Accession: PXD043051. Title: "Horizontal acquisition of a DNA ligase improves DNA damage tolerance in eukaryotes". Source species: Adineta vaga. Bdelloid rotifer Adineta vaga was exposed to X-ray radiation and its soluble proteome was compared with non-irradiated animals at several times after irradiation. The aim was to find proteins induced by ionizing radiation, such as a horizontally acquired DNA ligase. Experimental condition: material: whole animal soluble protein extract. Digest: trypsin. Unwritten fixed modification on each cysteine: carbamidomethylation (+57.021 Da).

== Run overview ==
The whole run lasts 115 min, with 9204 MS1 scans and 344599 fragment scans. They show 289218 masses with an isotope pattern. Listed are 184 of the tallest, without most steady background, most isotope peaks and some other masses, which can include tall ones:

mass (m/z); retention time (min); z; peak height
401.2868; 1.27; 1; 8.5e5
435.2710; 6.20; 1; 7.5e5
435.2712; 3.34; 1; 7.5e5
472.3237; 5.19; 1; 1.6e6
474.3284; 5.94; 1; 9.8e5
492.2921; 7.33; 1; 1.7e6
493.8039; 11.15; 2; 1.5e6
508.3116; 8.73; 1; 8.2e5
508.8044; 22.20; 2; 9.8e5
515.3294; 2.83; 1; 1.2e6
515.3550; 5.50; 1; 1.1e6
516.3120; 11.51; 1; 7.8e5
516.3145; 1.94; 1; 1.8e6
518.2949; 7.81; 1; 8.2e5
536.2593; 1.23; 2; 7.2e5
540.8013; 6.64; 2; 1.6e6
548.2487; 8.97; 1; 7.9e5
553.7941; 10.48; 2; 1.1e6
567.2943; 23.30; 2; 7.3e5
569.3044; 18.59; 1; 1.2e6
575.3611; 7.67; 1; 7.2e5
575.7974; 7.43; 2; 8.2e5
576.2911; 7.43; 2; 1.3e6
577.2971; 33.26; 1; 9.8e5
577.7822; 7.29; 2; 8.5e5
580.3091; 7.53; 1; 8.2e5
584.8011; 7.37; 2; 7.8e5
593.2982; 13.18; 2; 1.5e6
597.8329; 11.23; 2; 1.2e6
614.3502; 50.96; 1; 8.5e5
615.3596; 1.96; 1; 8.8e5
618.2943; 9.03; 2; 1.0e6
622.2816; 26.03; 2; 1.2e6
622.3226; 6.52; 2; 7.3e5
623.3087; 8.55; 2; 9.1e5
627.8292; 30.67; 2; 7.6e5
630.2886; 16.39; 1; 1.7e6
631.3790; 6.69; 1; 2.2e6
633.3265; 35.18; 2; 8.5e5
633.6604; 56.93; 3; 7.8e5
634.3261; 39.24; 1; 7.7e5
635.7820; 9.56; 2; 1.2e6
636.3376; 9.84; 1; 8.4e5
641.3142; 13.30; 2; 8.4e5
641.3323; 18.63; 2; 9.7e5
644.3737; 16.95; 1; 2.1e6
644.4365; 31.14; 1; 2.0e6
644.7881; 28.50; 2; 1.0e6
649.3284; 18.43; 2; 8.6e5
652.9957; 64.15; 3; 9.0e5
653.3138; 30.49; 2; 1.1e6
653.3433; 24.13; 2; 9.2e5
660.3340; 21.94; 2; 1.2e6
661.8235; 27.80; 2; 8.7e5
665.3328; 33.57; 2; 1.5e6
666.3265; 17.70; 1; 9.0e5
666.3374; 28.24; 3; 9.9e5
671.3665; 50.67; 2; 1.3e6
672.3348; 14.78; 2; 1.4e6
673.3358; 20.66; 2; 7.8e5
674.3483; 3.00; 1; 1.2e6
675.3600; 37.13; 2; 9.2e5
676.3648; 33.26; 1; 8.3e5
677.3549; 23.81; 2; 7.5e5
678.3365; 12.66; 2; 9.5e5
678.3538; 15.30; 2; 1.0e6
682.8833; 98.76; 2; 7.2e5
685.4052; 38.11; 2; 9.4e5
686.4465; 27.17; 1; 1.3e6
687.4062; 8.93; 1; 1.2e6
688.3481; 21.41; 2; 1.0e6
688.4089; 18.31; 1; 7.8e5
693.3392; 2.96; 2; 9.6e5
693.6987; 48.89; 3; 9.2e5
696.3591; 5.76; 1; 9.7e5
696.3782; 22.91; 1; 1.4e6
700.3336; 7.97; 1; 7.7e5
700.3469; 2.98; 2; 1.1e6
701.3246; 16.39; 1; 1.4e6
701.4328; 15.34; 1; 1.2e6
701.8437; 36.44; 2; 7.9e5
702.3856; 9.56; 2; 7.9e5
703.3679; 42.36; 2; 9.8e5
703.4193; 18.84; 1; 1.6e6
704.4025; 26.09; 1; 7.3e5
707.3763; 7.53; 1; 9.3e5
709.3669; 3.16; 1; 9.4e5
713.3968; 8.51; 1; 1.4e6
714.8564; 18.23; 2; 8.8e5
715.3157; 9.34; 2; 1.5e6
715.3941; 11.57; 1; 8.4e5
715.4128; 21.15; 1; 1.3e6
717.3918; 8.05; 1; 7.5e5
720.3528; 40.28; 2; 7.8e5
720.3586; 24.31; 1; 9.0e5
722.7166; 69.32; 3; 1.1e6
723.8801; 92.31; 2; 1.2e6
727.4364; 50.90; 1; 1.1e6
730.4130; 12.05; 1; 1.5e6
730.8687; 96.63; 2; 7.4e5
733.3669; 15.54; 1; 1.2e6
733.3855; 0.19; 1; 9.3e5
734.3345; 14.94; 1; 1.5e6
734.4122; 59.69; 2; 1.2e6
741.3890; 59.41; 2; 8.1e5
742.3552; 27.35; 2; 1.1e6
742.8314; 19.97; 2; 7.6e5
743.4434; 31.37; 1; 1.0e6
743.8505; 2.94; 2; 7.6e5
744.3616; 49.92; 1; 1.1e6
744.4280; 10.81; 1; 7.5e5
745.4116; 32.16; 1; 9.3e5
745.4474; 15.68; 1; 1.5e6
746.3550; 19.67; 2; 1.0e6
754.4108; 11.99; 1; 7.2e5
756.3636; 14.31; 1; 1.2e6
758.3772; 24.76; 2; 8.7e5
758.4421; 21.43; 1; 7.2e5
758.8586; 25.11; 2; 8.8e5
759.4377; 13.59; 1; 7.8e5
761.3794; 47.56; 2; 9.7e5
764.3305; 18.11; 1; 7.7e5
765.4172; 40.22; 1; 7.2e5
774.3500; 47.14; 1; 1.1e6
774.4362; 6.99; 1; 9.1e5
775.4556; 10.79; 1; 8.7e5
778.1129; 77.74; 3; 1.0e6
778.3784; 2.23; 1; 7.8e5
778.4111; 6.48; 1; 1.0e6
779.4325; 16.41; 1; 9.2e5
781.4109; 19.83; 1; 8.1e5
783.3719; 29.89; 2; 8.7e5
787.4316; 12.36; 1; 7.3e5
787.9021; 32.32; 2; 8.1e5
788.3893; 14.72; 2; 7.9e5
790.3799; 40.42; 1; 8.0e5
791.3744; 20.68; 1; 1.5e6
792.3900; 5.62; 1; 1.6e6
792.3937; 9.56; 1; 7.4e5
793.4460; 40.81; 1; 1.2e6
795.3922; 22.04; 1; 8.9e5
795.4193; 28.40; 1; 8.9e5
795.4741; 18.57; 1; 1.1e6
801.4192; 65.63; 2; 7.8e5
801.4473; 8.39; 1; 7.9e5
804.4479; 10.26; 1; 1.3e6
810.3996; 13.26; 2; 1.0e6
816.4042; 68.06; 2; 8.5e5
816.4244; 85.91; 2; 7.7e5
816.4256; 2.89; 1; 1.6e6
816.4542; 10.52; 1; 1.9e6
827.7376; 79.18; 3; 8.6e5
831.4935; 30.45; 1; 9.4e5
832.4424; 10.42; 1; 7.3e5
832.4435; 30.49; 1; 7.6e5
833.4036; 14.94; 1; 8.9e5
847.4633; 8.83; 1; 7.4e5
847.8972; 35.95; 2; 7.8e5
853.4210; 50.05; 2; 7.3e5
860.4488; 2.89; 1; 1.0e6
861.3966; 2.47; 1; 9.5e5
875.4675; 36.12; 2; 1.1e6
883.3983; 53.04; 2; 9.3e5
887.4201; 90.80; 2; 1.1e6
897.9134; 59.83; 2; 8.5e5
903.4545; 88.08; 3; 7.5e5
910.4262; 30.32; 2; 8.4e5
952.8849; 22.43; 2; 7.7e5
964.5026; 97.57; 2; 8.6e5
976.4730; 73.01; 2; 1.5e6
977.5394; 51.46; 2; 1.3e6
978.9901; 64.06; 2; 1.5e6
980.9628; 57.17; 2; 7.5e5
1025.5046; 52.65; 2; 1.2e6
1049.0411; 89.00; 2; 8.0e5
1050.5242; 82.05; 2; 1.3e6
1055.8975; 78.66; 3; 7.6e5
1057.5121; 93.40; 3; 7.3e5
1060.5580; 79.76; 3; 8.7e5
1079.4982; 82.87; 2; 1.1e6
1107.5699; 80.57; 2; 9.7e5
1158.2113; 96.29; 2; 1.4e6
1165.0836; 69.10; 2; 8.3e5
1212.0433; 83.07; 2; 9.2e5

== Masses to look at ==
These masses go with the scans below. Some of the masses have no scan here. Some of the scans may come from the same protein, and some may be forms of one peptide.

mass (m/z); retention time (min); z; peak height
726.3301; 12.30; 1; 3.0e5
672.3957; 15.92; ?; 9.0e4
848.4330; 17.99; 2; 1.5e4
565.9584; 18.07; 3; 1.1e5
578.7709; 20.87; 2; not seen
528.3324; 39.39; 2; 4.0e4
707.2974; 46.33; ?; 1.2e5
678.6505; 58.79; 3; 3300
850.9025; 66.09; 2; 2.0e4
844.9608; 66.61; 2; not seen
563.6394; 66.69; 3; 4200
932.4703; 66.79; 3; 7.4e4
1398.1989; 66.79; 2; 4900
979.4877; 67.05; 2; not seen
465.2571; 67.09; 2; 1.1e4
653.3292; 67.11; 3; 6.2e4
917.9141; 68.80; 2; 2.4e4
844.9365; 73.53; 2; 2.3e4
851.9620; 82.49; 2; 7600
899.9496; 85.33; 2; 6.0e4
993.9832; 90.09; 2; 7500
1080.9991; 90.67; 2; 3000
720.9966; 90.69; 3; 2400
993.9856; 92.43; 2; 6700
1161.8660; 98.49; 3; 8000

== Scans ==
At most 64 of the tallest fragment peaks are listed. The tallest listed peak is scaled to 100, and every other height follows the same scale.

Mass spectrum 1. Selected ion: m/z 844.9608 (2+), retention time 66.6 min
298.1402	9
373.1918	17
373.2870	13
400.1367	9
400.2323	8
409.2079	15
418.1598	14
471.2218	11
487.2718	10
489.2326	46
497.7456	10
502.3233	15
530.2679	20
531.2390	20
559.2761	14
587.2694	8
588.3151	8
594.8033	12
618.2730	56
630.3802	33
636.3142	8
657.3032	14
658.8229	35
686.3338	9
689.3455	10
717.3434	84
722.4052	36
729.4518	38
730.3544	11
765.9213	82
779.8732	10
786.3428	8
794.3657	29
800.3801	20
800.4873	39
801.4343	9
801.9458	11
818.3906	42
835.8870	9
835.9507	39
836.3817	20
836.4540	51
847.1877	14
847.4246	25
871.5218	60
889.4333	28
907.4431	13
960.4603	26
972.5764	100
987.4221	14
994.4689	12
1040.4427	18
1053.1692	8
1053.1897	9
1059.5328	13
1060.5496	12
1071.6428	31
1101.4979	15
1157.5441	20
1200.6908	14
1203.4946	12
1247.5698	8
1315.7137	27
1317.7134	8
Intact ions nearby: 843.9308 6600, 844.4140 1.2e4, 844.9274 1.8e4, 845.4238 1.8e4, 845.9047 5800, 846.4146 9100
Ion assignments: 373.2870 y3, 502.3233 y4, 630.3802 y5, 729.4518 y6, 800.4873 y7, 871.5218 y8, 972.5764 y9, 1071.6428 y10, 1200.6908 y11, 1315.7137 y12, 722.4052 y13²⁺, 765.9213 y14²⁺, 801.4343 y15²⁺, 489.2326 b5, 618.2730 b6, 717.3434 b7, 818.3906 b8, 889.4333 b9, 960.4603 b10, 1059.5328 b11, 530.2679 b11²⁺, 658.8229 b13²⁺, 471.2218 b5-H2O, 800.3801 b8-H2O, 689.3455 a7, 835.9507 prec-H2O²⁺, 836.4540 prec-NH3²⁺
Matches:
  SASKDEVTAAVQELLK (99%)
Probably co-isolated: IAQQFLSNADDYFR (2+), giving 588.3151 b5, 786.3428 y6, 987.4221 y8, 1247.5698 y10

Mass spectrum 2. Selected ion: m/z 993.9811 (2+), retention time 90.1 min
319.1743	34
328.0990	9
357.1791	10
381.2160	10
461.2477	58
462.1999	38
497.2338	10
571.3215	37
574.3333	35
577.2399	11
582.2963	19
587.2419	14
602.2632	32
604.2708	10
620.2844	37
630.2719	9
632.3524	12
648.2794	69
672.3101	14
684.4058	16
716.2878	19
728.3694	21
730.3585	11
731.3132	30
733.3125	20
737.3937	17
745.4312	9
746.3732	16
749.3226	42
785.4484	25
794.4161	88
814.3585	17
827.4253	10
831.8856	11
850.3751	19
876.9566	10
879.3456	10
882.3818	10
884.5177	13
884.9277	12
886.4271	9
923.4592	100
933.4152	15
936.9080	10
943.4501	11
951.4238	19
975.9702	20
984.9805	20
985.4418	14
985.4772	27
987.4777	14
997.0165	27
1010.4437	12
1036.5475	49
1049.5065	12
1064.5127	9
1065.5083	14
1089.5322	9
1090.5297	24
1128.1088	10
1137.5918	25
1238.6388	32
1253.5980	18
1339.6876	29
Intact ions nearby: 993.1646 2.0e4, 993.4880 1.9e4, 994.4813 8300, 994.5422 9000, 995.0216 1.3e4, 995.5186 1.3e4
Ion assignments: 319.1743 y3, 461.2477 y5, 574.3333 y6, 737.3937 y7, 794.4161 y8, 923.4592 y9, 1036.5475 y10, 1137.5918 y11, 1238.6388 y12, 1339.6876 y13, 884.9277 y17²⁺, 462.1999 b5, 648.2794 b6, 749.3226 b7, 850.3751 b8, 951.4238 b9, 1064.5127 b10, 630.2719 b6-H2O, 731.3132 b7-H2O, 933.4152 b9-H2O, 620.2844 a6, 984.9805 prec-H2O²⁺, 985.4772 prec-NH3²⁺
Matches:
  FAGADWTTTIEGYIAASGR (99%)

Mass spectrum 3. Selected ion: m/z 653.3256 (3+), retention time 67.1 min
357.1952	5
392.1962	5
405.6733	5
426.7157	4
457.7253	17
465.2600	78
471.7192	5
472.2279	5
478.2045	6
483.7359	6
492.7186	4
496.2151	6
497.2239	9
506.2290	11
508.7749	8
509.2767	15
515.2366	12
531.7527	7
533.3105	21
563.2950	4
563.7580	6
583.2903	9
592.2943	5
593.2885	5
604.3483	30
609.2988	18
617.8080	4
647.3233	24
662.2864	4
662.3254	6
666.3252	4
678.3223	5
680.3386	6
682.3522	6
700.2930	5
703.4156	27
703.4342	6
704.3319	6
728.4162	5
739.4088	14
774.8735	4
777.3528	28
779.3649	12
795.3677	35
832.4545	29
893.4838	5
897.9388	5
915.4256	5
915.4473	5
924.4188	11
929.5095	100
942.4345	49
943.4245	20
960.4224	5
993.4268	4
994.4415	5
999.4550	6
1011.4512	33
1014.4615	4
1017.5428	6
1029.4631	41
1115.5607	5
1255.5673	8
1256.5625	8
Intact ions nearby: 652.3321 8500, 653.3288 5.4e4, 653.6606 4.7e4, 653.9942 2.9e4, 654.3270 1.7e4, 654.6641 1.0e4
Ion assignments: 533.3105 y4, 604.3483 y5, 703.4156 y6, 832.4545 y7, 929.5095 y8, 465.2600 y8²⁺, 508.7749 y9²⁺, 496.2151 b4, 609.2988 b5, 680.3386 b6, 795.3677 b7, 942.4345 b8, 471.7192 b8²⁺, 1029.4631 b9, 515.2366 b9²⁺, 563.7580 b10²⁺, 1255.5673 b11, 478.2045 b4-H2O, 662.3254 b6-H2O, 777.3528 b7-H2O, 924.4188 b8-H2O, 1011.4512 b9-H2O, 506.2290 b9-H2O²⁺, 704.3319 b13-H2O²⁺, 647.3233 prec-H2O³⁺, 357.1952 int VAW, 583.2903 int PEVAW, 1256.5625 b11 M+1
Matches:
  EQTHIADFSPEVAWVTK (99%)

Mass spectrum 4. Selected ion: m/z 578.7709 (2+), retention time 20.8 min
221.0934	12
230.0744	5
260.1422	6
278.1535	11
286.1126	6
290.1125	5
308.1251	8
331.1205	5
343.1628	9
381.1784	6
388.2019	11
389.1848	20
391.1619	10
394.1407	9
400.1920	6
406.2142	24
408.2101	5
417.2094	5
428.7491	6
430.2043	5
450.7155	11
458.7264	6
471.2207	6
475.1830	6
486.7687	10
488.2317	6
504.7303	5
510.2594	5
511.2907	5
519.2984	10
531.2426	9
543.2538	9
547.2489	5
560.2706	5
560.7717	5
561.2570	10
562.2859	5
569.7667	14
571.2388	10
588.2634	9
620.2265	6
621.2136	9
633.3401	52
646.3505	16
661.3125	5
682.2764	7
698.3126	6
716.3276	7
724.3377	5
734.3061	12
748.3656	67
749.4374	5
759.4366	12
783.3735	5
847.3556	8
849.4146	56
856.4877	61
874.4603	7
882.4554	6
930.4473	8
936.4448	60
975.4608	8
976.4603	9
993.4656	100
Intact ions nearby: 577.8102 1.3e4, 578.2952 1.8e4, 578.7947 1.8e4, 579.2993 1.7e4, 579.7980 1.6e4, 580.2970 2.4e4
Ion assignments: 278.1535 y2, 406.2142 y3, 519.2984 y4, 633.3401 y5, 748.3656 y6, 849.4146 y7, 936.4448 y8, 993.4656 y9, 221.0934 b2, 308.1251 b3, 260.1422 y2-H2O, 388.2019 y3-H2O, 389.1848 y3-NH3, 975.4608 y9-H2O, 488.2317 y9-H2O²⁺, 290.1125 b3-H2O, 391.1619 b4-H2O, 620.2265 b6-H2O, 621.2136 b6-NH3, 734.3061 b7-NH3, 569.7667 prec-H2O²⁺, 343.1628 int DNI, 471.2207 int DNIQ, 976.4603 y9-H2O M+1
Matches:
  YGSTDNIQMK (99%)

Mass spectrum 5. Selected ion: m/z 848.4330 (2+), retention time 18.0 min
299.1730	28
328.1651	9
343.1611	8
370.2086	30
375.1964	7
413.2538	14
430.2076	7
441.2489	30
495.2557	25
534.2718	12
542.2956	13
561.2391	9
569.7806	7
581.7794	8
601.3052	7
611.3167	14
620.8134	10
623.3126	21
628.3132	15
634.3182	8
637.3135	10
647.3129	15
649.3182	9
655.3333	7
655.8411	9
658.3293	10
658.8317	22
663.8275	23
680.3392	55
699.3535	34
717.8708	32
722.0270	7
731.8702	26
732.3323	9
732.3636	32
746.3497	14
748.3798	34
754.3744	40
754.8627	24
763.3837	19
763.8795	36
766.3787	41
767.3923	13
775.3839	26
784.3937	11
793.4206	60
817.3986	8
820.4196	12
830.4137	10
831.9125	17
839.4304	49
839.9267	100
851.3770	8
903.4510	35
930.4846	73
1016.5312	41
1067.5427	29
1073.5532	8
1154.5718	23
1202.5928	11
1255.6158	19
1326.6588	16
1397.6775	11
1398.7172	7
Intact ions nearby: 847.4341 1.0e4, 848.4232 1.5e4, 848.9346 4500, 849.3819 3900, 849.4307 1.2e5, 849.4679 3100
Ion assignments: 495.2557 y4, 623.3126 y5, 680.3392 y6, 793.4206 y7, 930.4846 y8, 1067.5427 y9, 534.2718 y9²⁺, 1154.5718 y10, 1255.6158 y11, 628.3132 y11²⁺, 1326.6588 y12, 663.8275 y12²⁺, 1397.6775 y13, 699.3535 y13²⁺, 763.3837 y14²⁺, 299.1730 b3, 370.2086 b4, 441.2489 b5, 542.2956 b6, 766.3787 b8, 903.4510 b9, 1016.5312 b10, 1073.5532 b11, 601.3052 b12²⁺, 658.3293 b13²⁺, 731.8702 b14²⁺, 775.3839 b15²⁺, 754.3744 y14-H2O²⁺, 754.8627 y14-NH3²⁺, 611.3167 b7-H2O, 748.3798 b8-H2O, 649.3182 b13-H2O²⁺, 413.2538 a5, 839.4304 prec-H2O²⁺, 839.9267 prec-NH3²⁺
Matches:
  GIQAATSHHLGQNFSK (99%)

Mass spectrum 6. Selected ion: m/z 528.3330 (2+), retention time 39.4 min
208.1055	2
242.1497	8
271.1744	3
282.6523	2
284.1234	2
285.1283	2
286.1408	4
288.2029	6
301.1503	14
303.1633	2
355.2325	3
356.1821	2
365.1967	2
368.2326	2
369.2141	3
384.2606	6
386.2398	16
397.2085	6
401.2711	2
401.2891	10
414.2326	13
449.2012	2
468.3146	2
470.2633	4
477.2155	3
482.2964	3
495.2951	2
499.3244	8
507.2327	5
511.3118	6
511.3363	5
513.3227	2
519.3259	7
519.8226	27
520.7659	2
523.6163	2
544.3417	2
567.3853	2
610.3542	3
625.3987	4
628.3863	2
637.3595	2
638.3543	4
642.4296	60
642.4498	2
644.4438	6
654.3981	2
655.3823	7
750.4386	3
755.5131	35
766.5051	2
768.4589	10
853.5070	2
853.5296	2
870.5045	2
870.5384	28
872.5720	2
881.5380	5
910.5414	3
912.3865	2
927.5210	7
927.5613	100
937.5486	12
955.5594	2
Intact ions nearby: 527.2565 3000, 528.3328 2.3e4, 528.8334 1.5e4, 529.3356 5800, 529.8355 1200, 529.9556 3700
Ion assignments: 288.2029 y2, 401.2891 y3, 642.4296 y5, 755.5131 y6, 870.5384 y7, 927.5613 y8, 301.1503 b3, 414.2326 b4, 655.3823 b6, 768.4589 b7, 881.5380 b8, 271.1744 y2-NH3, 384.2606 y3-NH3, 511.3363 y4-H2O, 625.3987 y5-NH3, 853.5070 y7-NH3, 910.5414 y8-NH3, 284.1234 b3-NH3, 397.2085 b4-NH3, 637.3595 b6-H2O, 638.3543 b6-NH3, 386.2398 a4, 519.3259 prec-H2O²⁺, 519.8226 prec-NH3²⁺, 242.1497 int IQ, 286.1408 int GDI, 355.2325 int IIQ, 468.3146 int IIQI, 470.2633 int DIIQ
Matches:
  KGDIIQILR (99%)

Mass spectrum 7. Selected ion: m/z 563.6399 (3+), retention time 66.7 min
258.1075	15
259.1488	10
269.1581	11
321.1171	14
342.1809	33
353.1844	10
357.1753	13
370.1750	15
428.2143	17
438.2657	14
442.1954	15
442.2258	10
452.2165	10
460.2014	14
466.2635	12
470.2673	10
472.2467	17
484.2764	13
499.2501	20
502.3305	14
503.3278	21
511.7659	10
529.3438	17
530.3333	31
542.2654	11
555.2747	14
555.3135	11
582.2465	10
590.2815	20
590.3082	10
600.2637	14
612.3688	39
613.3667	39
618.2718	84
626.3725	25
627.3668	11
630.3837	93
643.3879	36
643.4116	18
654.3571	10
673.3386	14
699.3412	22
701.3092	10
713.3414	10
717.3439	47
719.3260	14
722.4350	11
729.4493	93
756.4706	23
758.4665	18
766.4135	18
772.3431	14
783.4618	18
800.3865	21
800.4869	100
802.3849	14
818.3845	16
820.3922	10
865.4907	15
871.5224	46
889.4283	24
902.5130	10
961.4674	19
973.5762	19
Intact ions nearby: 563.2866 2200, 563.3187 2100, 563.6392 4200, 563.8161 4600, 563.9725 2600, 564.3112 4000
Same neutral mass as scan 1, in a different charge state and at about the same time. Recurring here: scan 1's b7, b8, b9, y4, y5, y6, y7 and y8.
Ion assignments: 502.3305 y4, 630.3837 y5, 729.4493 y6, 800.4869 y7, 871.5224 y8, 618.2718 b6, 717.3439 b7, 818.3845 b8, 889.4283 b9, 612.3688 y5-H2O, 613.3667 y5-NH3, 783.4618 y7-NH3, 357.1753 b4-NH3, 600.2637 b6-H2O, 699.3412 b7-H2O, 800.3865 b8-H2O, 590.2815 a6, 258.1075 int QE, 428.2143 int AVQE, 460.2014 int SKDE, 484.2764 int QELL
Matches:
  SASKDEVTAAVQELLK (90%)

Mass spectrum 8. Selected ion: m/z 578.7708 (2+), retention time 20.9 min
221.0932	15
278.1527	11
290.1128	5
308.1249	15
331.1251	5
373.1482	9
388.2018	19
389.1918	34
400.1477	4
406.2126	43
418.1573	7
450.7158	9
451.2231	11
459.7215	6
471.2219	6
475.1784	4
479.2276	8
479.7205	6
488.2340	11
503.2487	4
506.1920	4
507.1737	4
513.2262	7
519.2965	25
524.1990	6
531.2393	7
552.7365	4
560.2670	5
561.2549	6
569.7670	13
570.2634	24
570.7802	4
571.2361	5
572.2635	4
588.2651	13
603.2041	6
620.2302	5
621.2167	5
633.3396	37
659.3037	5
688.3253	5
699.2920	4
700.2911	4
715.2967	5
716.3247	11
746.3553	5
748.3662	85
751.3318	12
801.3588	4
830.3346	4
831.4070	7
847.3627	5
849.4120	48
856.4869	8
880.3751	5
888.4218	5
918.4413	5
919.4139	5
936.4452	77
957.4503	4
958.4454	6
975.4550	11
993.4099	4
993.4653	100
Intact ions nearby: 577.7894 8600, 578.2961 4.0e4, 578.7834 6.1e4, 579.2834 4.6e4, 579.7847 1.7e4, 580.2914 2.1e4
The same precursor as scan 4 and at about the same time. Recurring here: scan 4's y2, y3, y4, y5, y6, y7, y8 and y9.
Ion assignments: 278.1527 y2, 406.2126 y3, 519.2965 y4, 633.3396 y5, 748.3662 y6, 849.4120 y7, 936.4452 y8, 993.4653 y9, 221.0932 b2, 308.1249 b3, 524.1990 b5, 751.3318 b7, 388.2018 y3-H2O, 831.4070 y7-H2O, 918.4413 y8-H2O, 919.4139 y8-NH3, 459.7215 y8-H2O²⁺, 975.4550 y9-H2O, 488.2340 y9-H2O²⁺, 290.1128 b3-H2O, 506.1920 b5-H2O, 620.2302 b6-H2O, 621.2167 b6-NH3, 569.7670 prec-H2O²⁺, 331.1251 int TDN, 418.1573 int STDN, 471.2219 int DNIQ
Matches:
  YGSTDNIQMK (99%)

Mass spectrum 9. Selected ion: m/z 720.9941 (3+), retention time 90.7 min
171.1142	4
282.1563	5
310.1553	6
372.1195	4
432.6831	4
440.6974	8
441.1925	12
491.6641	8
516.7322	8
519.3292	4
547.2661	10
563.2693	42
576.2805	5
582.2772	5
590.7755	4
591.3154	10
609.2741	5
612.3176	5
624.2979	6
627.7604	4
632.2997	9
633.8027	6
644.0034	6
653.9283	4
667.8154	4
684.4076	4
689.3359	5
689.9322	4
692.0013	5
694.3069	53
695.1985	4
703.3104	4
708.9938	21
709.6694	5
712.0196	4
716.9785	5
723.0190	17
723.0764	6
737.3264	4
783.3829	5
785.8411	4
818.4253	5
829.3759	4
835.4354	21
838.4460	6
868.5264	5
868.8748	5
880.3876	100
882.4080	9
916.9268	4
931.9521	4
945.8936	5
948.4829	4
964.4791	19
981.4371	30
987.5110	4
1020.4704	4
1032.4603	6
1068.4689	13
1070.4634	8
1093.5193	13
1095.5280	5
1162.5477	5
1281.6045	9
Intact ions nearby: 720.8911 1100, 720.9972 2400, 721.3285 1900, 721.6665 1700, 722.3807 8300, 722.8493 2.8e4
Ion assignments: 563.2693 y5, 694.3069 y6, 880.3876 y7, 440.6974 y7²⁺, 981.4371 y8, 1068.4689 y9, 835.4354 b7, 964.4791 b8, 1093.5193 b9, 547.2661 b9²⁺, 590.7755 b10²⁺, 1281.6045 b11, 1162.5477 b10-H2O, 632.2997 b11-H2O²⁺
Matches:
  KAFVEM[+15.9949]LEESTWMDDVSK (90%)

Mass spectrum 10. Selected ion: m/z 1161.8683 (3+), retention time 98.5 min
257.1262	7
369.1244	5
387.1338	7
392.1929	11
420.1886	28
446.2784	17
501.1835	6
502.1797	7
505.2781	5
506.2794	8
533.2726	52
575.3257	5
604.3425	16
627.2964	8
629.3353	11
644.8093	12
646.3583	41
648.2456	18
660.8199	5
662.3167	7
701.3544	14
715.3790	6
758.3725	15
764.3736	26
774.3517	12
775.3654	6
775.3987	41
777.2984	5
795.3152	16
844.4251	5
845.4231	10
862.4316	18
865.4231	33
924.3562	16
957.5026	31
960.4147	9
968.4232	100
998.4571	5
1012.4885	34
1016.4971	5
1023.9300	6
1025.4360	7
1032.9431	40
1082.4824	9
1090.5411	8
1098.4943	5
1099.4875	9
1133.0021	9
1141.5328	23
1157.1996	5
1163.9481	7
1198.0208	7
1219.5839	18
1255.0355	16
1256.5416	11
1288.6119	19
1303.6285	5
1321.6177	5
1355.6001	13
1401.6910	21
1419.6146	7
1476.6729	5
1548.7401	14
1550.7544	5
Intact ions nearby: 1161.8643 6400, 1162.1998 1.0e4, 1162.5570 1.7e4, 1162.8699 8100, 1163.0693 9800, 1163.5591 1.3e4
Ion assignments: 446.2784 y3, 604.3425 y5, 764.3736 y6, 775.3654 y12²⁺, 968.4232 y15²⁺, 1032.9431 y16²⁺, 1082.4824 y17²⁺, 1133.0021 y18²⁺, 1255.0355 y20²⁺, 1419.6146 y23²⁺, 257.1262 b3, 420.1886 b4, 533.2726 b5, 646.3583 b6, 775.3987 b7, 862.4316 b8, 1090.5411 b10, 1219.5839 b11, 1548.7401 b14, 1023.9300 y16-H2O²⁺, 629.3353 b6-NH3, 758.3725 b7-NH3, 844.4251 b8-H2O, 957.5026 b9-H2O, 1401.6910 b13-H2O, 392.1929 a4, 505.2781 a5, 369.1244 int EPC-H2O, 387.1338 int EPC
Matches:
  AANYLIESLDETVEPCEDFYNFVCGTWIK (99%)

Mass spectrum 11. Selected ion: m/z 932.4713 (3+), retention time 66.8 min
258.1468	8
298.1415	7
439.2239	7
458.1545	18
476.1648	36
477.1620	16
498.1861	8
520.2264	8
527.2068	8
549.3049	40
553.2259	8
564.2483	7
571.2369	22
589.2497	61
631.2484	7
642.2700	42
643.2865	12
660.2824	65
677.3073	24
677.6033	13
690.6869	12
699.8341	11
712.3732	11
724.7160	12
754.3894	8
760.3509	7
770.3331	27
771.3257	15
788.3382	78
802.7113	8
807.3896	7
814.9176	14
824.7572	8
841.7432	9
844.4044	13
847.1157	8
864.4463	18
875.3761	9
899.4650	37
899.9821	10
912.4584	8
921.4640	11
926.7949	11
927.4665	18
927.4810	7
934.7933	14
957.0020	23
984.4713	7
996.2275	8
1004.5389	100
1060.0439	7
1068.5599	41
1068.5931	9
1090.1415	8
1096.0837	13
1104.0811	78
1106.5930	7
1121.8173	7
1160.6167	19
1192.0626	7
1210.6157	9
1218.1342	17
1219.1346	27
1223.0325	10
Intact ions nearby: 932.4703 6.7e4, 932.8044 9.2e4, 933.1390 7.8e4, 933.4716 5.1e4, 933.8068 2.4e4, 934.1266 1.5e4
Ion assignments: 549.3049 y5, 712.3732 y6, 899.4650 y16²⁺, 1004.5389 y18²⁺, 1068.5599 y19²⁺, 1104.0811 y20²⁺, 1160.6167 y21²⁺, 476.1648 b5, 589.2497 b6, 660.2824 b7, 788.3382 b8, 1060.0439 y19-NH3²⁺, 458.1545 b5-H2O, 571.2369 b6-H2O, 642.2700 b7-H2O, 770.3331 b8-H2O, 771.3257 b8-NH3, 760.3509 a8, 926.7949 prec-NH3³⁺
Matches:
  SGDSELAQPIAVRPTSETIMYPAYAK (90%)

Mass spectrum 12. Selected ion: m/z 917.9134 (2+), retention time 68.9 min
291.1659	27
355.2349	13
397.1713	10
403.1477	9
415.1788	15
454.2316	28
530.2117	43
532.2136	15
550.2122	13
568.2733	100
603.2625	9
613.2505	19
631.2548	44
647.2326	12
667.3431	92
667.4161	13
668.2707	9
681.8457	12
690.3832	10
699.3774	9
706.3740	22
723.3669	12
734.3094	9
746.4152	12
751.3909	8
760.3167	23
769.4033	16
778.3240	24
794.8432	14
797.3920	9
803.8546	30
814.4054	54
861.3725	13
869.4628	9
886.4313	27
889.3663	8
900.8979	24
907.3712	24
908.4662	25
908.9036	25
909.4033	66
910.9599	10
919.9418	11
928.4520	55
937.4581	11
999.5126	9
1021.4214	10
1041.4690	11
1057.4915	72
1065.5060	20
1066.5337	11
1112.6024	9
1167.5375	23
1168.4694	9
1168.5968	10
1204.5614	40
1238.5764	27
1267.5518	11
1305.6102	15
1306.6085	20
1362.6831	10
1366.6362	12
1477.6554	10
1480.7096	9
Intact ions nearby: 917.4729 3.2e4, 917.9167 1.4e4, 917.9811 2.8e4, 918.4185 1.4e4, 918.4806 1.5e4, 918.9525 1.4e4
Ion assignments: 291.1659 y3, 454.2316 y4, 568.2733 y5, 667.3431 y6, 814.4054 y7, 928.4520 y8, 1057.4915 y9, 1204.5614 y10, 1305.6102 y11, 1477.6554 y13, 803.8546 y14²⁺, 861.3725 y15²⁺, 415.1788 b4, 530.2117 b5, 631.2548 b6, 778.3240 b7, 907.3712 b8, 1021.4214 b9, 1168.4694 b10, 1267.5518 b11, 797.3920 y7-NH3, 794.8432 y14-H2O²⁺, 397.1713 b4-H2O, 613.2505 b6-H2O, 760.3167 b7-H2O, 889.3663 b8-H2O, 603.2625 a6, 908.9036 prec-H2O²⁺, 909.4033 prec-NH3²⁺, 403.1477 int EGDT, 1306.6085 y11 M+1
Matches:
  LDEGDTFENFVNYGSK (99%)

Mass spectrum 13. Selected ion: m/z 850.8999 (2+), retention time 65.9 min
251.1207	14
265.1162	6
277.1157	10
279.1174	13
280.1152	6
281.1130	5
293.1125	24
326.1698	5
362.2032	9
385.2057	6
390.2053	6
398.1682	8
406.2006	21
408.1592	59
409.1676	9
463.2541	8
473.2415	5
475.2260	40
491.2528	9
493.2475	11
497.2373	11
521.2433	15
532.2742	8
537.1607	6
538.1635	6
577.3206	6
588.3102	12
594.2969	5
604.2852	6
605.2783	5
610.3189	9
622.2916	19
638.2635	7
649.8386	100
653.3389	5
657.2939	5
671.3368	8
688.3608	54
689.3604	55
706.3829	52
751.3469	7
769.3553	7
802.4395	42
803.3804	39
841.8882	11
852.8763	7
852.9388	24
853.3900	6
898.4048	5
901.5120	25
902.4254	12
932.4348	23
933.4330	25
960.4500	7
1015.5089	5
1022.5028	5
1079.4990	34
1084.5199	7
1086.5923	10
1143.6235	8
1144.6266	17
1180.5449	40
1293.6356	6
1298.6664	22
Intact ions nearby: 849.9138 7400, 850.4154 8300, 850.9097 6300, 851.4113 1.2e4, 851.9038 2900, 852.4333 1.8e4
Ion assignments: no ion series assigned
Matches: none found

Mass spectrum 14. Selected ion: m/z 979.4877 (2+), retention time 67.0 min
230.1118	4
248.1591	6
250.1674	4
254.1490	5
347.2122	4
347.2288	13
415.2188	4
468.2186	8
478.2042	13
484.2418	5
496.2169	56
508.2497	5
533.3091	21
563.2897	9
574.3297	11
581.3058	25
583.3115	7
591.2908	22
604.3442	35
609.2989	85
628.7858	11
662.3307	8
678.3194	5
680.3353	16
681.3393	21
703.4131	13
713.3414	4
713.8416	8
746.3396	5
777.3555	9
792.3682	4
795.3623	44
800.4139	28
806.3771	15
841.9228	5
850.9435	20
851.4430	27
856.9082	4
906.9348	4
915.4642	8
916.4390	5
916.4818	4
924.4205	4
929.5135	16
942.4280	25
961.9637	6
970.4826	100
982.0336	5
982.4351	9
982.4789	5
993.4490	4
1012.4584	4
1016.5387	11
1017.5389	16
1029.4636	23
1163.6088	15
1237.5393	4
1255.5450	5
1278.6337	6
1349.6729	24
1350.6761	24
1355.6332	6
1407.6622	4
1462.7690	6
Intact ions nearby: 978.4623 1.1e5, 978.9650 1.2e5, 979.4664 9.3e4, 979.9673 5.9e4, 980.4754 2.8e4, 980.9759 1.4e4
The same neutral mass as scan 3, in a different charge state and at about the same time. The peaks in common include that scan's b7, b8, b9, b11, y4, y5, y6 and y8.
Ion assignments: 248.1591 y2, 347.2288 y3, 533.3091 y4, 604.3442 y5, 703.4131 y6, 929.5135 y8, 1016.5387 y9, 1163.6088 y10, 1278.6337 y11, 1349.6729 y12, 1462.7690 y13, 800.4139 y14²⁺, 850.9435 y15²⁺, 496.2169 b4, 609.2989 b5, 680.3353 b6, 795.3623 b7, 942.4280 b8, 1029.4636 b9, 1255.5450 b11, 713.3414 b13²⁺, 806.3771 b14²⁺, 841.9228 y15-H2O²⁺, 478.2042 b4-H2O, 591.2908 b5-H2O, 662.3307 b6-H2O, 777.3555 b7-H2O, 924.4205 b8-H2O, 1237.5393 b11-H2O, 1407.6622 b13-H2O, 230.1118 a2, 468.2186 a4, 581.3058 a5, 970.4826 prec-H2O²⁺, 851.4430 y15²⁺ M+1, 1350.6761 y12 M+1
Matches:
  EQTHIADFSPEVAWVTK (99%)

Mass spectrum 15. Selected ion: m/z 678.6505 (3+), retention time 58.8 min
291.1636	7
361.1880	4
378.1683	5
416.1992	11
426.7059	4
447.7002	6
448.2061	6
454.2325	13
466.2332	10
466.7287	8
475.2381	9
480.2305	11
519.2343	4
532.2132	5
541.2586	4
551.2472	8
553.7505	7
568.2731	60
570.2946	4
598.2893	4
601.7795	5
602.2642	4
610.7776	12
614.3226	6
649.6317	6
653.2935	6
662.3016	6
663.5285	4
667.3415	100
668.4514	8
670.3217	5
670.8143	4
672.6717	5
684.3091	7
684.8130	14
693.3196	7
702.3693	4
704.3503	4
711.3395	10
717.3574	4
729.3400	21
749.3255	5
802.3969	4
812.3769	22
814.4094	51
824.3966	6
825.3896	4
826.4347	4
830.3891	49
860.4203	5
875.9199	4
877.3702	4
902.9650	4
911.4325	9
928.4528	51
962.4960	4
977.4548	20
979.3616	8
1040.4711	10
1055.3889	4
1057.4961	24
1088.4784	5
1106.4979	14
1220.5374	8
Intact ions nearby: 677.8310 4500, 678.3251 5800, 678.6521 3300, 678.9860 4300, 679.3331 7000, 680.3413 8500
Relative to scan 12, the neutral mass is about 199.12 Da heavier. The peaks in common include that scan's y3, y4, y5, y6, y7, y8 and y9. Moved by the same mass: scan 12's b5 to 729.3400 (b7 here), b6 to 830.3891 (b8 here), b7 to 977.4548 (b9 here), b8 to 1106.4979 (b10 here), b9 to 1220.5374 (b11 here).
Ion assignments: 291.1636 y3, 454.2325 y4, 568.2731 y5, 667.3415 y6, 814.4094 y7, 928.4528 y8, 1057.4961 y9, 614.3226 b6, 729.3400 b7, 830.3891 b8, 977.4548 b9, 1106.4979 b10, 553.7505 b10²⁺, 1220.5374 b11, 610.7776 b11²⁺, 684.3091 b12²⁺, 551.2472 y5-NH3, 911.4325 y8-NH3, 1040.4711 y9-NH3, 711.3395 b7-H2O, 812.3769 b8-H2O, 480.2305 b9-H2O²⁺, 1088.4784 b10-H2O, 602.2642 b11-NH3²⁺, 802.3969 a8, 361.1880 int NFV, 378.1683 int TFE
Matches:
  AKLDEGDTFENFVNYGSK (99%)

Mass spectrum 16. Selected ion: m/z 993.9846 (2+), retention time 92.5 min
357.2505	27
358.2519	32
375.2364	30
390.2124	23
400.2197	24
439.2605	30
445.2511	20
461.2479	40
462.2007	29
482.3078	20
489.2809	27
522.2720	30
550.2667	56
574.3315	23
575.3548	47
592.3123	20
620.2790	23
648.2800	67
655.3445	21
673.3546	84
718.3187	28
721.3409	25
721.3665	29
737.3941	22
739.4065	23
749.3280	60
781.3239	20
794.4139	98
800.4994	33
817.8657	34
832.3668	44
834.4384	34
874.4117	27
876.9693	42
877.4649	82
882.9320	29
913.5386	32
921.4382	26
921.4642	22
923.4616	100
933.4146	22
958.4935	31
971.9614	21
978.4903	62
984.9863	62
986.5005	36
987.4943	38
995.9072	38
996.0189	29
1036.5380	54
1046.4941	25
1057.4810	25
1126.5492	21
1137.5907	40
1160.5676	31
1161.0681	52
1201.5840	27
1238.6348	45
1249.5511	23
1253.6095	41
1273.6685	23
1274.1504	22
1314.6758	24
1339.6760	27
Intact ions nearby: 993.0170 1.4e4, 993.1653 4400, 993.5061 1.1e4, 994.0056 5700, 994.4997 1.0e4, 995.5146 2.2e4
The same precursor as scan 2, but 2 min later. Shared peaks include scan 2's y6, y7, y8, y9, y10, y11, y12 and y13.
Ion assignments: 390.2124 y4, 461.2479 y5, 574.3315 y6, 737.3941 y7, 794.4139 y8, 923.4616 y9, 1036.5380 y10, 1137.5907 y11, 1238.6348 y12, 1339.6760 y13, 462.2007 b5, 648.2800 b6, 749.3280 b7, 832.3668 b8-H2O, 933.4146 b9-H2O, 1046.4941 b10-H2O, 620.2790 a6, 984.9863 prec-H2O²⁺
Matches:
  FAGADWTTTIEGYIAASGR (99%)

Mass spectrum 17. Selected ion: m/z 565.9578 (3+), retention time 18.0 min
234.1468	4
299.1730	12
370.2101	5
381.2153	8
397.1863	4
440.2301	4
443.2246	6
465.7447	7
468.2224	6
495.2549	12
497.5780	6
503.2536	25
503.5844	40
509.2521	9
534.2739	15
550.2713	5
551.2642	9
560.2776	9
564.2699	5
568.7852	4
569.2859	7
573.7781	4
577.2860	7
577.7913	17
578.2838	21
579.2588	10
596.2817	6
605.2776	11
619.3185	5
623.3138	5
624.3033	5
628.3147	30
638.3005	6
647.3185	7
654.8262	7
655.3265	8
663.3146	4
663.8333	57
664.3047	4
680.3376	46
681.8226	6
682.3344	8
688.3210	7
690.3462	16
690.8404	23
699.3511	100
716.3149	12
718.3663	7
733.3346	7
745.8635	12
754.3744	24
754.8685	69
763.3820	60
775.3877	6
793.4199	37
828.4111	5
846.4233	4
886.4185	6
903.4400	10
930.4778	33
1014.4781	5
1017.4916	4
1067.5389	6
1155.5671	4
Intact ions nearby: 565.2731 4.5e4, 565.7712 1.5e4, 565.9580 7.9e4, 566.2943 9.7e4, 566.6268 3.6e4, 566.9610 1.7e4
Same neutral mass as scan 5, at another charge and at about the same time. The peaks in common include scan 5's y7, y8, y9, y9²⁺, y11²⁺, y12²⁺, y13²⁺ and y14²⁺.
Ion assignments: 234.1468 y2, 381.2153 y3, 495.2549 y4, 623.3138 y5, 680.3376 y6, 793.4199 y7, 930.4778 y8, 465.7447 y8²⁺, 1067.5389 y9, 534.2739 y9²⁺, 577.7913 y10²⁺, 628.3147 y11²⁺, 663.8333 y12²⁺, 699.3511 y13²⁺, 763.3820 y14²⁺, 299.1730 b3, 370.2101 b4, 903.4400 b9, 775.3877 b15²⁺, 663.3146 y6-NH3, 568.7852 y10-H2O²⁺, 569.2859 y10-NH3²⁺, 619.3185 y11-H2O²⁺, 654.8262 y12-H2O²⁺, 655.3265 y12-NH3²⁺, 690.3462 y13-H2O²⁺, 690.8404 y13-NH3²⁺, 754.3744 y14-H2O²⁺, 754.8685 y14-NH3²⁺, 886.4185 b9-NH3, 443.2246 b9-H2O²⁺, 560.2776 prec-NH3³⁺, 397.1863 int ATSH
Matches:
  GIQAATSHHLGQNFSK (99%)

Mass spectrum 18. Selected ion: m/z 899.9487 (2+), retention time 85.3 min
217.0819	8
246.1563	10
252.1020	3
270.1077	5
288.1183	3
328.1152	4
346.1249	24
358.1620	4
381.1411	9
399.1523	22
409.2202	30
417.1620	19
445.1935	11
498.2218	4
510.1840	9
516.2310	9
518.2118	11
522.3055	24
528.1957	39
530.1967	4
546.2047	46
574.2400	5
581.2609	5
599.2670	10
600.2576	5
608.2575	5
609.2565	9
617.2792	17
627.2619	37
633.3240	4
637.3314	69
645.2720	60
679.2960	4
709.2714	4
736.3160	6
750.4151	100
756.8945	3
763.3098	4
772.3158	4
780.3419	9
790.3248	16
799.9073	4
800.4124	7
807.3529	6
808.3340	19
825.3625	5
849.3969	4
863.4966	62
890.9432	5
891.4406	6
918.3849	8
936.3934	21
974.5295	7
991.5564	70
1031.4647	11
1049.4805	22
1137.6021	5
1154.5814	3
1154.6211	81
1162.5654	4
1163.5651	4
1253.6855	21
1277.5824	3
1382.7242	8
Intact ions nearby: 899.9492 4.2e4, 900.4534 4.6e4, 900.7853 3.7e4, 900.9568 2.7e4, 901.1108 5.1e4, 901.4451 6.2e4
Ion assignments: 246.1563 y2, 409.2202 y3, 522.3055 y4, 637.3314 y5, 750.4151 y6, 863.4966 y7, 991.5564 y8, 1154.6211 y9, 1253.6855 y10, 1382.7242 y11, 799.9073 y13²⁺, 288.1183 b3, 417.1620 b4, 546.2047 b5, 645.2720 b6, 808.3340 b7, 936.3934 b8, 1049.4805 b9, 1162.5654 b10, 1277.5824 b11, 974.5295 y8-NH3, 1137.6021 y9-NH3, 270.1077 b3-H2O, 399.1523 b4-H2O, 528.1957 b5-H2O, 627.2619 b6-H2O, 790.3248 b7-H2O, 918.3849 b8-H2O, 1031.4647 b9-H2O, 518.2118 a5, 617.2792 a6, 780.3419 a7, 890.9432 prec-H2O²⁺, 891.4406 prec-NH3²⁺, 217.0819 int SE, 328.1152 int SEE-H2O, 346.1249 int SEE, 358.1620 int EEV, 445.1935 int SEEV, 800.4124 y13²⁺ M+1, 1163.5651 b10 M+1
Matches:
  EASEEVYQILDLYAR (99%)

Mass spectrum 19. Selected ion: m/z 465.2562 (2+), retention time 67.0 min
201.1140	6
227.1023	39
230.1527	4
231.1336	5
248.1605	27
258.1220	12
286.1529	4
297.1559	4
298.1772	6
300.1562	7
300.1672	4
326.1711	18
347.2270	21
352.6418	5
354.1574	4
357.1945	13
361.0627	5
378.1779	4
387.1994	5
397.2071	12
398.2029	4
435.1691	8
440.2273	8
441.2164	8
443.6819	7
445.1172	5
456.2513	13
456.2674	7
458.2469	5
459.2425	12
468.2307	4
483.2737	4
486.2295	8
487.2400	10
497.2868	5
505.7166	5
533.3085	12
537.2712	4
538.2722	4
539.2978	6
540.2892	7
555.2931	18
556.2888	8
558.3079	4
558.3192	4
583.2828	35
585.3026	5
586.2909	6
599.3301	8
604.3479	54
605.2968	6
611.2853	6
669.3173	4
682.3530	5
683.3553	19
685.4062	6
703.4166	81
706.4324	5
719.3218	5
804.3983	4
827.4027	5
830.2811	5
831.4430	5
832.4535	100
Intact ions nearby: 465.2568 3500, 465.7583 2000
Against scan 3, this peptide measures about 1028.46 Da lighter. The two peak together, so the shorter may have broken off the longer in the ion source. The peaks in common include that scan's y4, y5, y6 and y7.
Ion assignments: 248.1605 y2, 347.2270 y3, 533.3085 y4, 604.3479 y5, 703.4166 y6, 832.4535 y7, 227.1023 b2, 326.1711 b3, 397.2071 b4, 583.2828 b5, 682.3530 b6, 230.1527 y2-H2O, 231.1336 y2-NH3, 685.4062 y6-H2O, 298.1772 a3, 555.2931 a5, 456.2513 prec-H2O²⁺, 258.1220 int AW, 286.1529 int WV, 300.1562 int EVA, 357.1945 int VAW, 387.1994 int WVT
Matches:
  PEVAWVTK (99%)

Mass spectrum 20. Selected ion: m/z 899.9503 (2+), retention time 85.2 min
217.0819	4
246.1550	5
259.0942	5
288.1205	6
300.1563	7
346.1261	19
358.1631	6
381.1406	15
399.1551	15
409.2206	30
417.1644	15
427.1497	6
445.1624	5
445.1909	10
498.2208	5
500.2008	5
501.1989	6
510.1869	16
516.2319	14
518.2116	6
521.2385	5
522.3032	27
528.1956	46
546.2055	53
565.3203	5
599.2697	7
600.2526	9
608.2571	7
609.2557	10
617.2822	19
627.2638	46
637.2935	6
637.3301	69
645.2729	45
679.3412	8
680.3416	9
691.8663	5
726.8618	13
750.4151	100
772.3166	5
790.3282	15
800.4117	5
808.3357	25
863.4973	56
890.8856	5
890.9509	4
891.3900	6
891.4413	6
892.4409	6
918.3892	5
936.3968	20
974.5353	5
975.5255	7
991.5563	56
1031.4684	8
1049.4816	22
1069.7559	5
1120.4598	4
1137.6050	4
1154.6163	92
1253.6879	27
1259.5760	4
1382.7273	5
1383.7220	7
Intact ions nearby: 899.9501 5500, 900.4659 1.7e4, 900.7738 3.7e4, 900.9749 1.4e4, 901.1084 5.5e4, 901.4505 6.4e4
Same precursor as scan 18 and at about the same time. Shared peaks include scan 18's y4, y5, y6, y7, y8, y9, y10 and y11.
Ion assignments: 246.1550 y2, 409.2206 y3, 522.3032 y4, 637.3301 y5, 750.4151 y6, 863.4973 y7, 991.5563 y8, 1154.6163 y9, 1253.6879 y10, 1382.7273 y11, 691.8663 y11²⁺, 288.1205 b3, 417.1644 b4, 546.2055 b5, 645.2729 b6, 808.3357 b7, 936.3968 b8, 1049.4816 b9, 974.5353 y8-NH3, 1137.6050 y9-NH3, 399.1551 b4-H2O, 528.1956 b5-H2O, 627.2638 b6-H2O, 790.3282 b7-H2O, 918.3892 b8-H2O, 1031.4684 b9-H2O, 1259.5760 b11-H2O, 518.2116 a5, 617.2822 a6, 890.9509 prec-H2O²⁺, 891.4413 prec-NH3²⁺, 217.0819 int SE, 259.0942 int EE, 346.1261 int SEE, 358.1631 int EEV, 445.1909 int SEEV, 1383.7220 y11 M+1
Matches:
  EASEEVYQILDLYAR (99%)

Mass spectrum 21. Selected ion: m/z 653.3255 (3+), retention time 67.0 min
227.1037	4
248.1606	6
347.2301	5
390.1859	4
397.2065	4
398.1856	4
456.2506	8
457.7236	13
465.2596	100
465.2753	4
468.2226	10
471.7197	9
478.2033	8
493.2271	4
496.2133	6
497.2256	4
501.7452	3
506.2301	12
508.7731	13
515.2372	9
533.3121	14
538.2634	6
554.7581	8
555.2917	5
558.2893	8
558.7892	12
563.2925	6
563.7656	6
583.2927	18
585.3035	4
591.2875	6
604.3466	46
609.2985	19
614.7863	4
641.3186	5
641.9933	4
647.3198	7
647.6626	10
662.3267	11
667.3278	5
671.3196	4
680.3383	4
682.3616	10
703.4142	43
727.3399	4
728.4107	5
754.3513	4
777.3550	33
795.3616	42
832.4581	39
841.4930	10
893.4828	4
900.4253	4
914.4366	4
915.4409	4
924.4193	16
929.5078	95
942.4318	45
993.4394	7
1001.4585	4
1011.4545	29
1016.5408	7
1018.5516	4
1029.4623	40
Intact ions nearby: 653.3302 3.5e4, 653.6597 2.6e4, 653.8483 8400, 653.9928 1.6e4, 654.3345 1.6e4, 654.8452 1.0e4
Same precursor as scan 3 and at about the same time. The peaks in common include scan 3's b10²⁺, y4, y5, y6, y7, y8, y8²⁺ and y9²⁺.
Ion assignments: 248.1606 y2, 347.2301 y3, 533.3121 y4, 604.3466 y5, 703.4142 y6, 832.4581 y7, 929.5078 y8, 465.2596 y8²⁺, 1016.5408 y9, 508.7731 y9²⁺, 496.2133 b4, 609.2985 b5, 680.3383 b6, 795.3616 b7, 398.1856 b7²⁺, 942.4318 b8, 471.7197 b8²⁺, 1029.4623 b9, 515.2372 b9²⁺, 563.7656 b10²⁺, 456.2506 y8-H2O²⁺, 478.2033 b4-H2O, 591.2875 b5-H2O, 662.3267 b6-H2O, 777.3550 b7-H2O, 924.4193 b8-H2O, 1011.4545 b9-H2O, 506.2301 b9-H2O²⁺, 554.7581 b10-H2O²⁺, 468.2226 a4, 914.4366 a8, 647.3198 prec-H2O³⁺, 227.1037 int PE, 397.2065 int PEVA, 915.4409 a8 M+1
Matches:
  EQTHIADFSPEVAWVTK (99%)

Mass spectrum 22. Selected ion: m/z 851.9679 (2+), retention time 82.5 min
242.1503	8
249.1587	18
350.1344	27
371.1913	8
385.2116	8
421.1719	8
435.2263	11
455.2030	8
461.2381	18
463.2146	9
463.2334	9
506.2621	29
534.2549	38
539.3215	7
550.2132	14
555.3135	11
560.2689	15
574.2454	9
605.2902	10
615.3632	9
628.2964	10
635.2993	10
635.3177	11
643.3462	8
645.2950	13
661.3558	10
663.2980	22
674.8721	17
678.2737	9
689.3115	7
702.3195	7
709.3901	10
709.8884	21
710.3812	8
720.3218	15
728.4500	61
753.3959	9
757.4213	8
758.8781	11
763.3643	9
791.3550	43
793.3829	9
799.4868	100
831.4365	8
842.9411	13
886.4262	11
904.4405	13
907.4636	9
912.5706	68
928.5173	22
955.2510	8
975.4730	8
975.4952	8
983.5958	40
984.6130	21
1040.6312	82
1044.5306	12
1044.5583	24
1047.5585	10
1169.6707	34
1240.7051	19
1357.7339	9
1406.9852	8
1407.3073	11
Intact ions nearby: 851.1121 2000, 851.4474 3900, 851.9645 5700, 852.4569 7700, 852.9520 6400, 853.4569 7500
Ion assignments: 728.4500 y6, 799.4868 y7, 912.5706 y8, 983.5958 y9, 1040.6312 y10, 1169.6707 y11, 1240.7051 y12, 350.1344 b3, 463.2146 b4, 534.2549 b5, 663.2980 b6, 720.3218 b7, 791.3550 b8, 904.4405 b9, 975.4730 b10, 645.2950 b6-H2O, 886.4262 b9-H2O, 435.2263 a4, 506.2621 a5, 635.2993 a6, 763.3643 a8, 242.1503 int GAI, 371.1913 int LAEG
Matches:
  GEYLAEGAIAPIVMLR (99%)

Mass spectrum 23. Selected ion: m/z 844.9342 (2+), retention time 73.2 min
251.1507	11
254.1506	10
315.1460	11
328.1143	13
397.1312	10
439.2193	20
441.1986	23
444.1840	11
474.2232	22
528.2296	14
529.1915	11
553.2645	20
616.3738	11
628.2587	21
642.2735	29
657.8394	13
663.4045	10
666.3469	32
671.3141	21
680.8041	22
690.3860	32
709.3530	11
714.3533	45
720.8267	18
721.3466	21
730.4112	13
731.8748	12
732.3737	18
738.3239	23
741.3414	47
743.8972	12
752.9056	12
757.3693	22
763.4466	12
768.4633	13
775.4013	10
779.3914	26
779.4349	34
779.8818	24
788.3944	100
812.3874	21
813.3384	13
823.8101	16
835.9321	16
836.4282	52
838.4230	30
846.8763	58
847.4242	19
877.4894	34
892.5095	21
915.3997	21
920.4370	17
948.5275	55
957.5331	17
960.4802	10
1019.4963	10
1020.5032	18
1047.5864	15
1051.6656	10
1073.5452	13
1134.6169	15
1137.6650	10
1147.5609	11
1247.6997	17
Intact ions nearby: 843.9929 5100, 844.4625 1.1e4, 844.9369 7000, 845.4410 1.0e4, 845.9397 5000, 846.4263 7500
Ion assignments: 763.4466 y6, 877.4894 y7, 948.5275 y8, 1047.5864 y9, 788.3944 y14²⁺, 441.1986 b4, 528.2296 b5, 642.2735 b6, 741.3414 b7, 779.3914 y14-H2O²⁺, 779.8818 y14-NH3²⁺, 835.9321 prec-H2O²⁺, 836.4282 prec-NH3²⁺, 328.1143 int PDD, 529.1915 int PDDSN, 628.2587 int PDDSNV
Matches:
  IPDDSNVANTFNLLR (99%)

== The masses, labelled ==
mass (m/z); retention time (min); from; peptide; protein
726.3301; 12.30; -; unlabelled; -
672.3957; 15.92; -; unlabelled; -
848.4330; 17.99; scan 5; GIQAATSHHLGQNFSK; Bifunctional glutamate/proline--tRNA ligase (A0A813RCV0)
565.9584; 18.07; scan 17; GIQAATSHHLGQNFSK; Bifunctional glutamate/proline--tRNA ligase (A0A813RCV0)
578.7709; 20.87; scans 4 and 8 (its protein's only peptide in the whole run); YGSTDNIQMK; Uncharacterized protein (A0A813Z8D7) (rests on one peptide)
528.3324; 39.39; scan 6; KGDIIQILR; Bifunctional glutamate/proline--tRNA ligase (A0A813RCV0)
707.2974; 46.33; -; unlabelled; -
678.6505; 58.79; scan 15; AKLDEGDTFENFVNYGSK; Bifunctional glutamate/proline--tRNA ligase (A0A813RCV0)
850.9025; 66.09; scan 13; unlabelled; -
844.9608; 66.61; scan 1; SASKDEVTAAVQELLK; Bifunctional glutamate/proline--tRNA ligase (A0A813RCV0)
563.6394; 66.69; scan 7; SASKDEVTAAVQELLK; Bifunctional glutamate/proline--tRNA ligase (A0A813RCV0)
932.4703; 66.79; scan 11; SGDSELAQPIAVRPTSETIMYPAYAK; Bifunctional glutamate/proline--tRNA ligase (A0A813RCV0)
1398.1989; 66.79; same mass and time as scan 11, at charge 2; SGDSELAQPIAVRPTSETIMYPAYAK; Bifunctional glutamate/proline--tRNA ligase (A0A813RCV0)
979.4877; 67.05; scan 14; EQTHIADFSPEVAWVTK; Bifunctional glutamate/proline--tRNA ligase (A0A813RCV0)
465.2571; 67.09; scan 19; PEVAWVTK; Bifunctional glutamate/proline--tRNA ligase (A0A813RCV0)
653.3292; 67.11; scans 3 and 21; EQTHIADFSPEVAWVTK; Bifunctional glutamate/proline--tRNA ligase (A0A813RCV0)
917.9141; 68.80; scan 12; LDEGDTFENFVNYGSK; Bifunctional glutamate/proline--tRNA ligase (A0A813RCV0)
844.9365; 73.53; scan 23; IPDDSNVANTFNLLR; Uncharacterized protein (A0A814ANA1)
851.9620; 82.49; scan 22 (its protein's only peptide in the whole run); GEYLAEGAIAPIVMLR; Choline-sulfatase (A0A815S803) (rests on one peptide)
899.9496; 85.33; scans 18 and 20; EASEEVYQILDLYAR; Bifunctional glutamate/proline--tRNA ligase (A0A813RCV0)
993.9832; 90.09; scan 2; FAGADWTTTIEGYIAASGR; Bifunctional glutamate/proline--tRNA ligase (A0A813RCV0)
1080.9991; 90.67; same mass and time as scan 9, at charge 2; KAFVEM[+15.9949]LEESTWMDDVSK; Uncharacterized protein (A0A814ANA1)
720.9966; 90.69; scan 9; KAFVEM[+15.9949]LEESTWMDDVSK; Uncharacterized protein (A0A814ANA1)
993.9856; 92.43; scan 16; FAGADWTTTIEGYIAASGR; Bifunctional glutamate/proline--tRNA ligase (A0A813RCV0)
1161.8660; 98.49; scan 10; AANYLIESLDETVEPCEDFYNFVCGTWIK; Uncharacterized protein (A0A814ANA1)

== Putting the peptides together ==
- Scans 1, 2, 3, 5, 6, 7, 11, 12, 14, 15, 16, 17, 18, 19, 20 and 21: 10 peptides of Bifunctional glutamate/proline--tRNA ligase (EDS130_LOCUS3744, A0A813RCV0, Adineta ricciae). These scans cover residues 470-487, 503-511, 690-705, 837-879, 928-942 and 963-997 of its 1260 residues.
- Scans 9, 10 and 23: 3 peptides of Uncharacterized protein (EDS130_LOCUS10482, A0A814ANA1, Adineta ricciae). These scans cover residues 23-51, 55-69 and 392-409 of its 695 residues.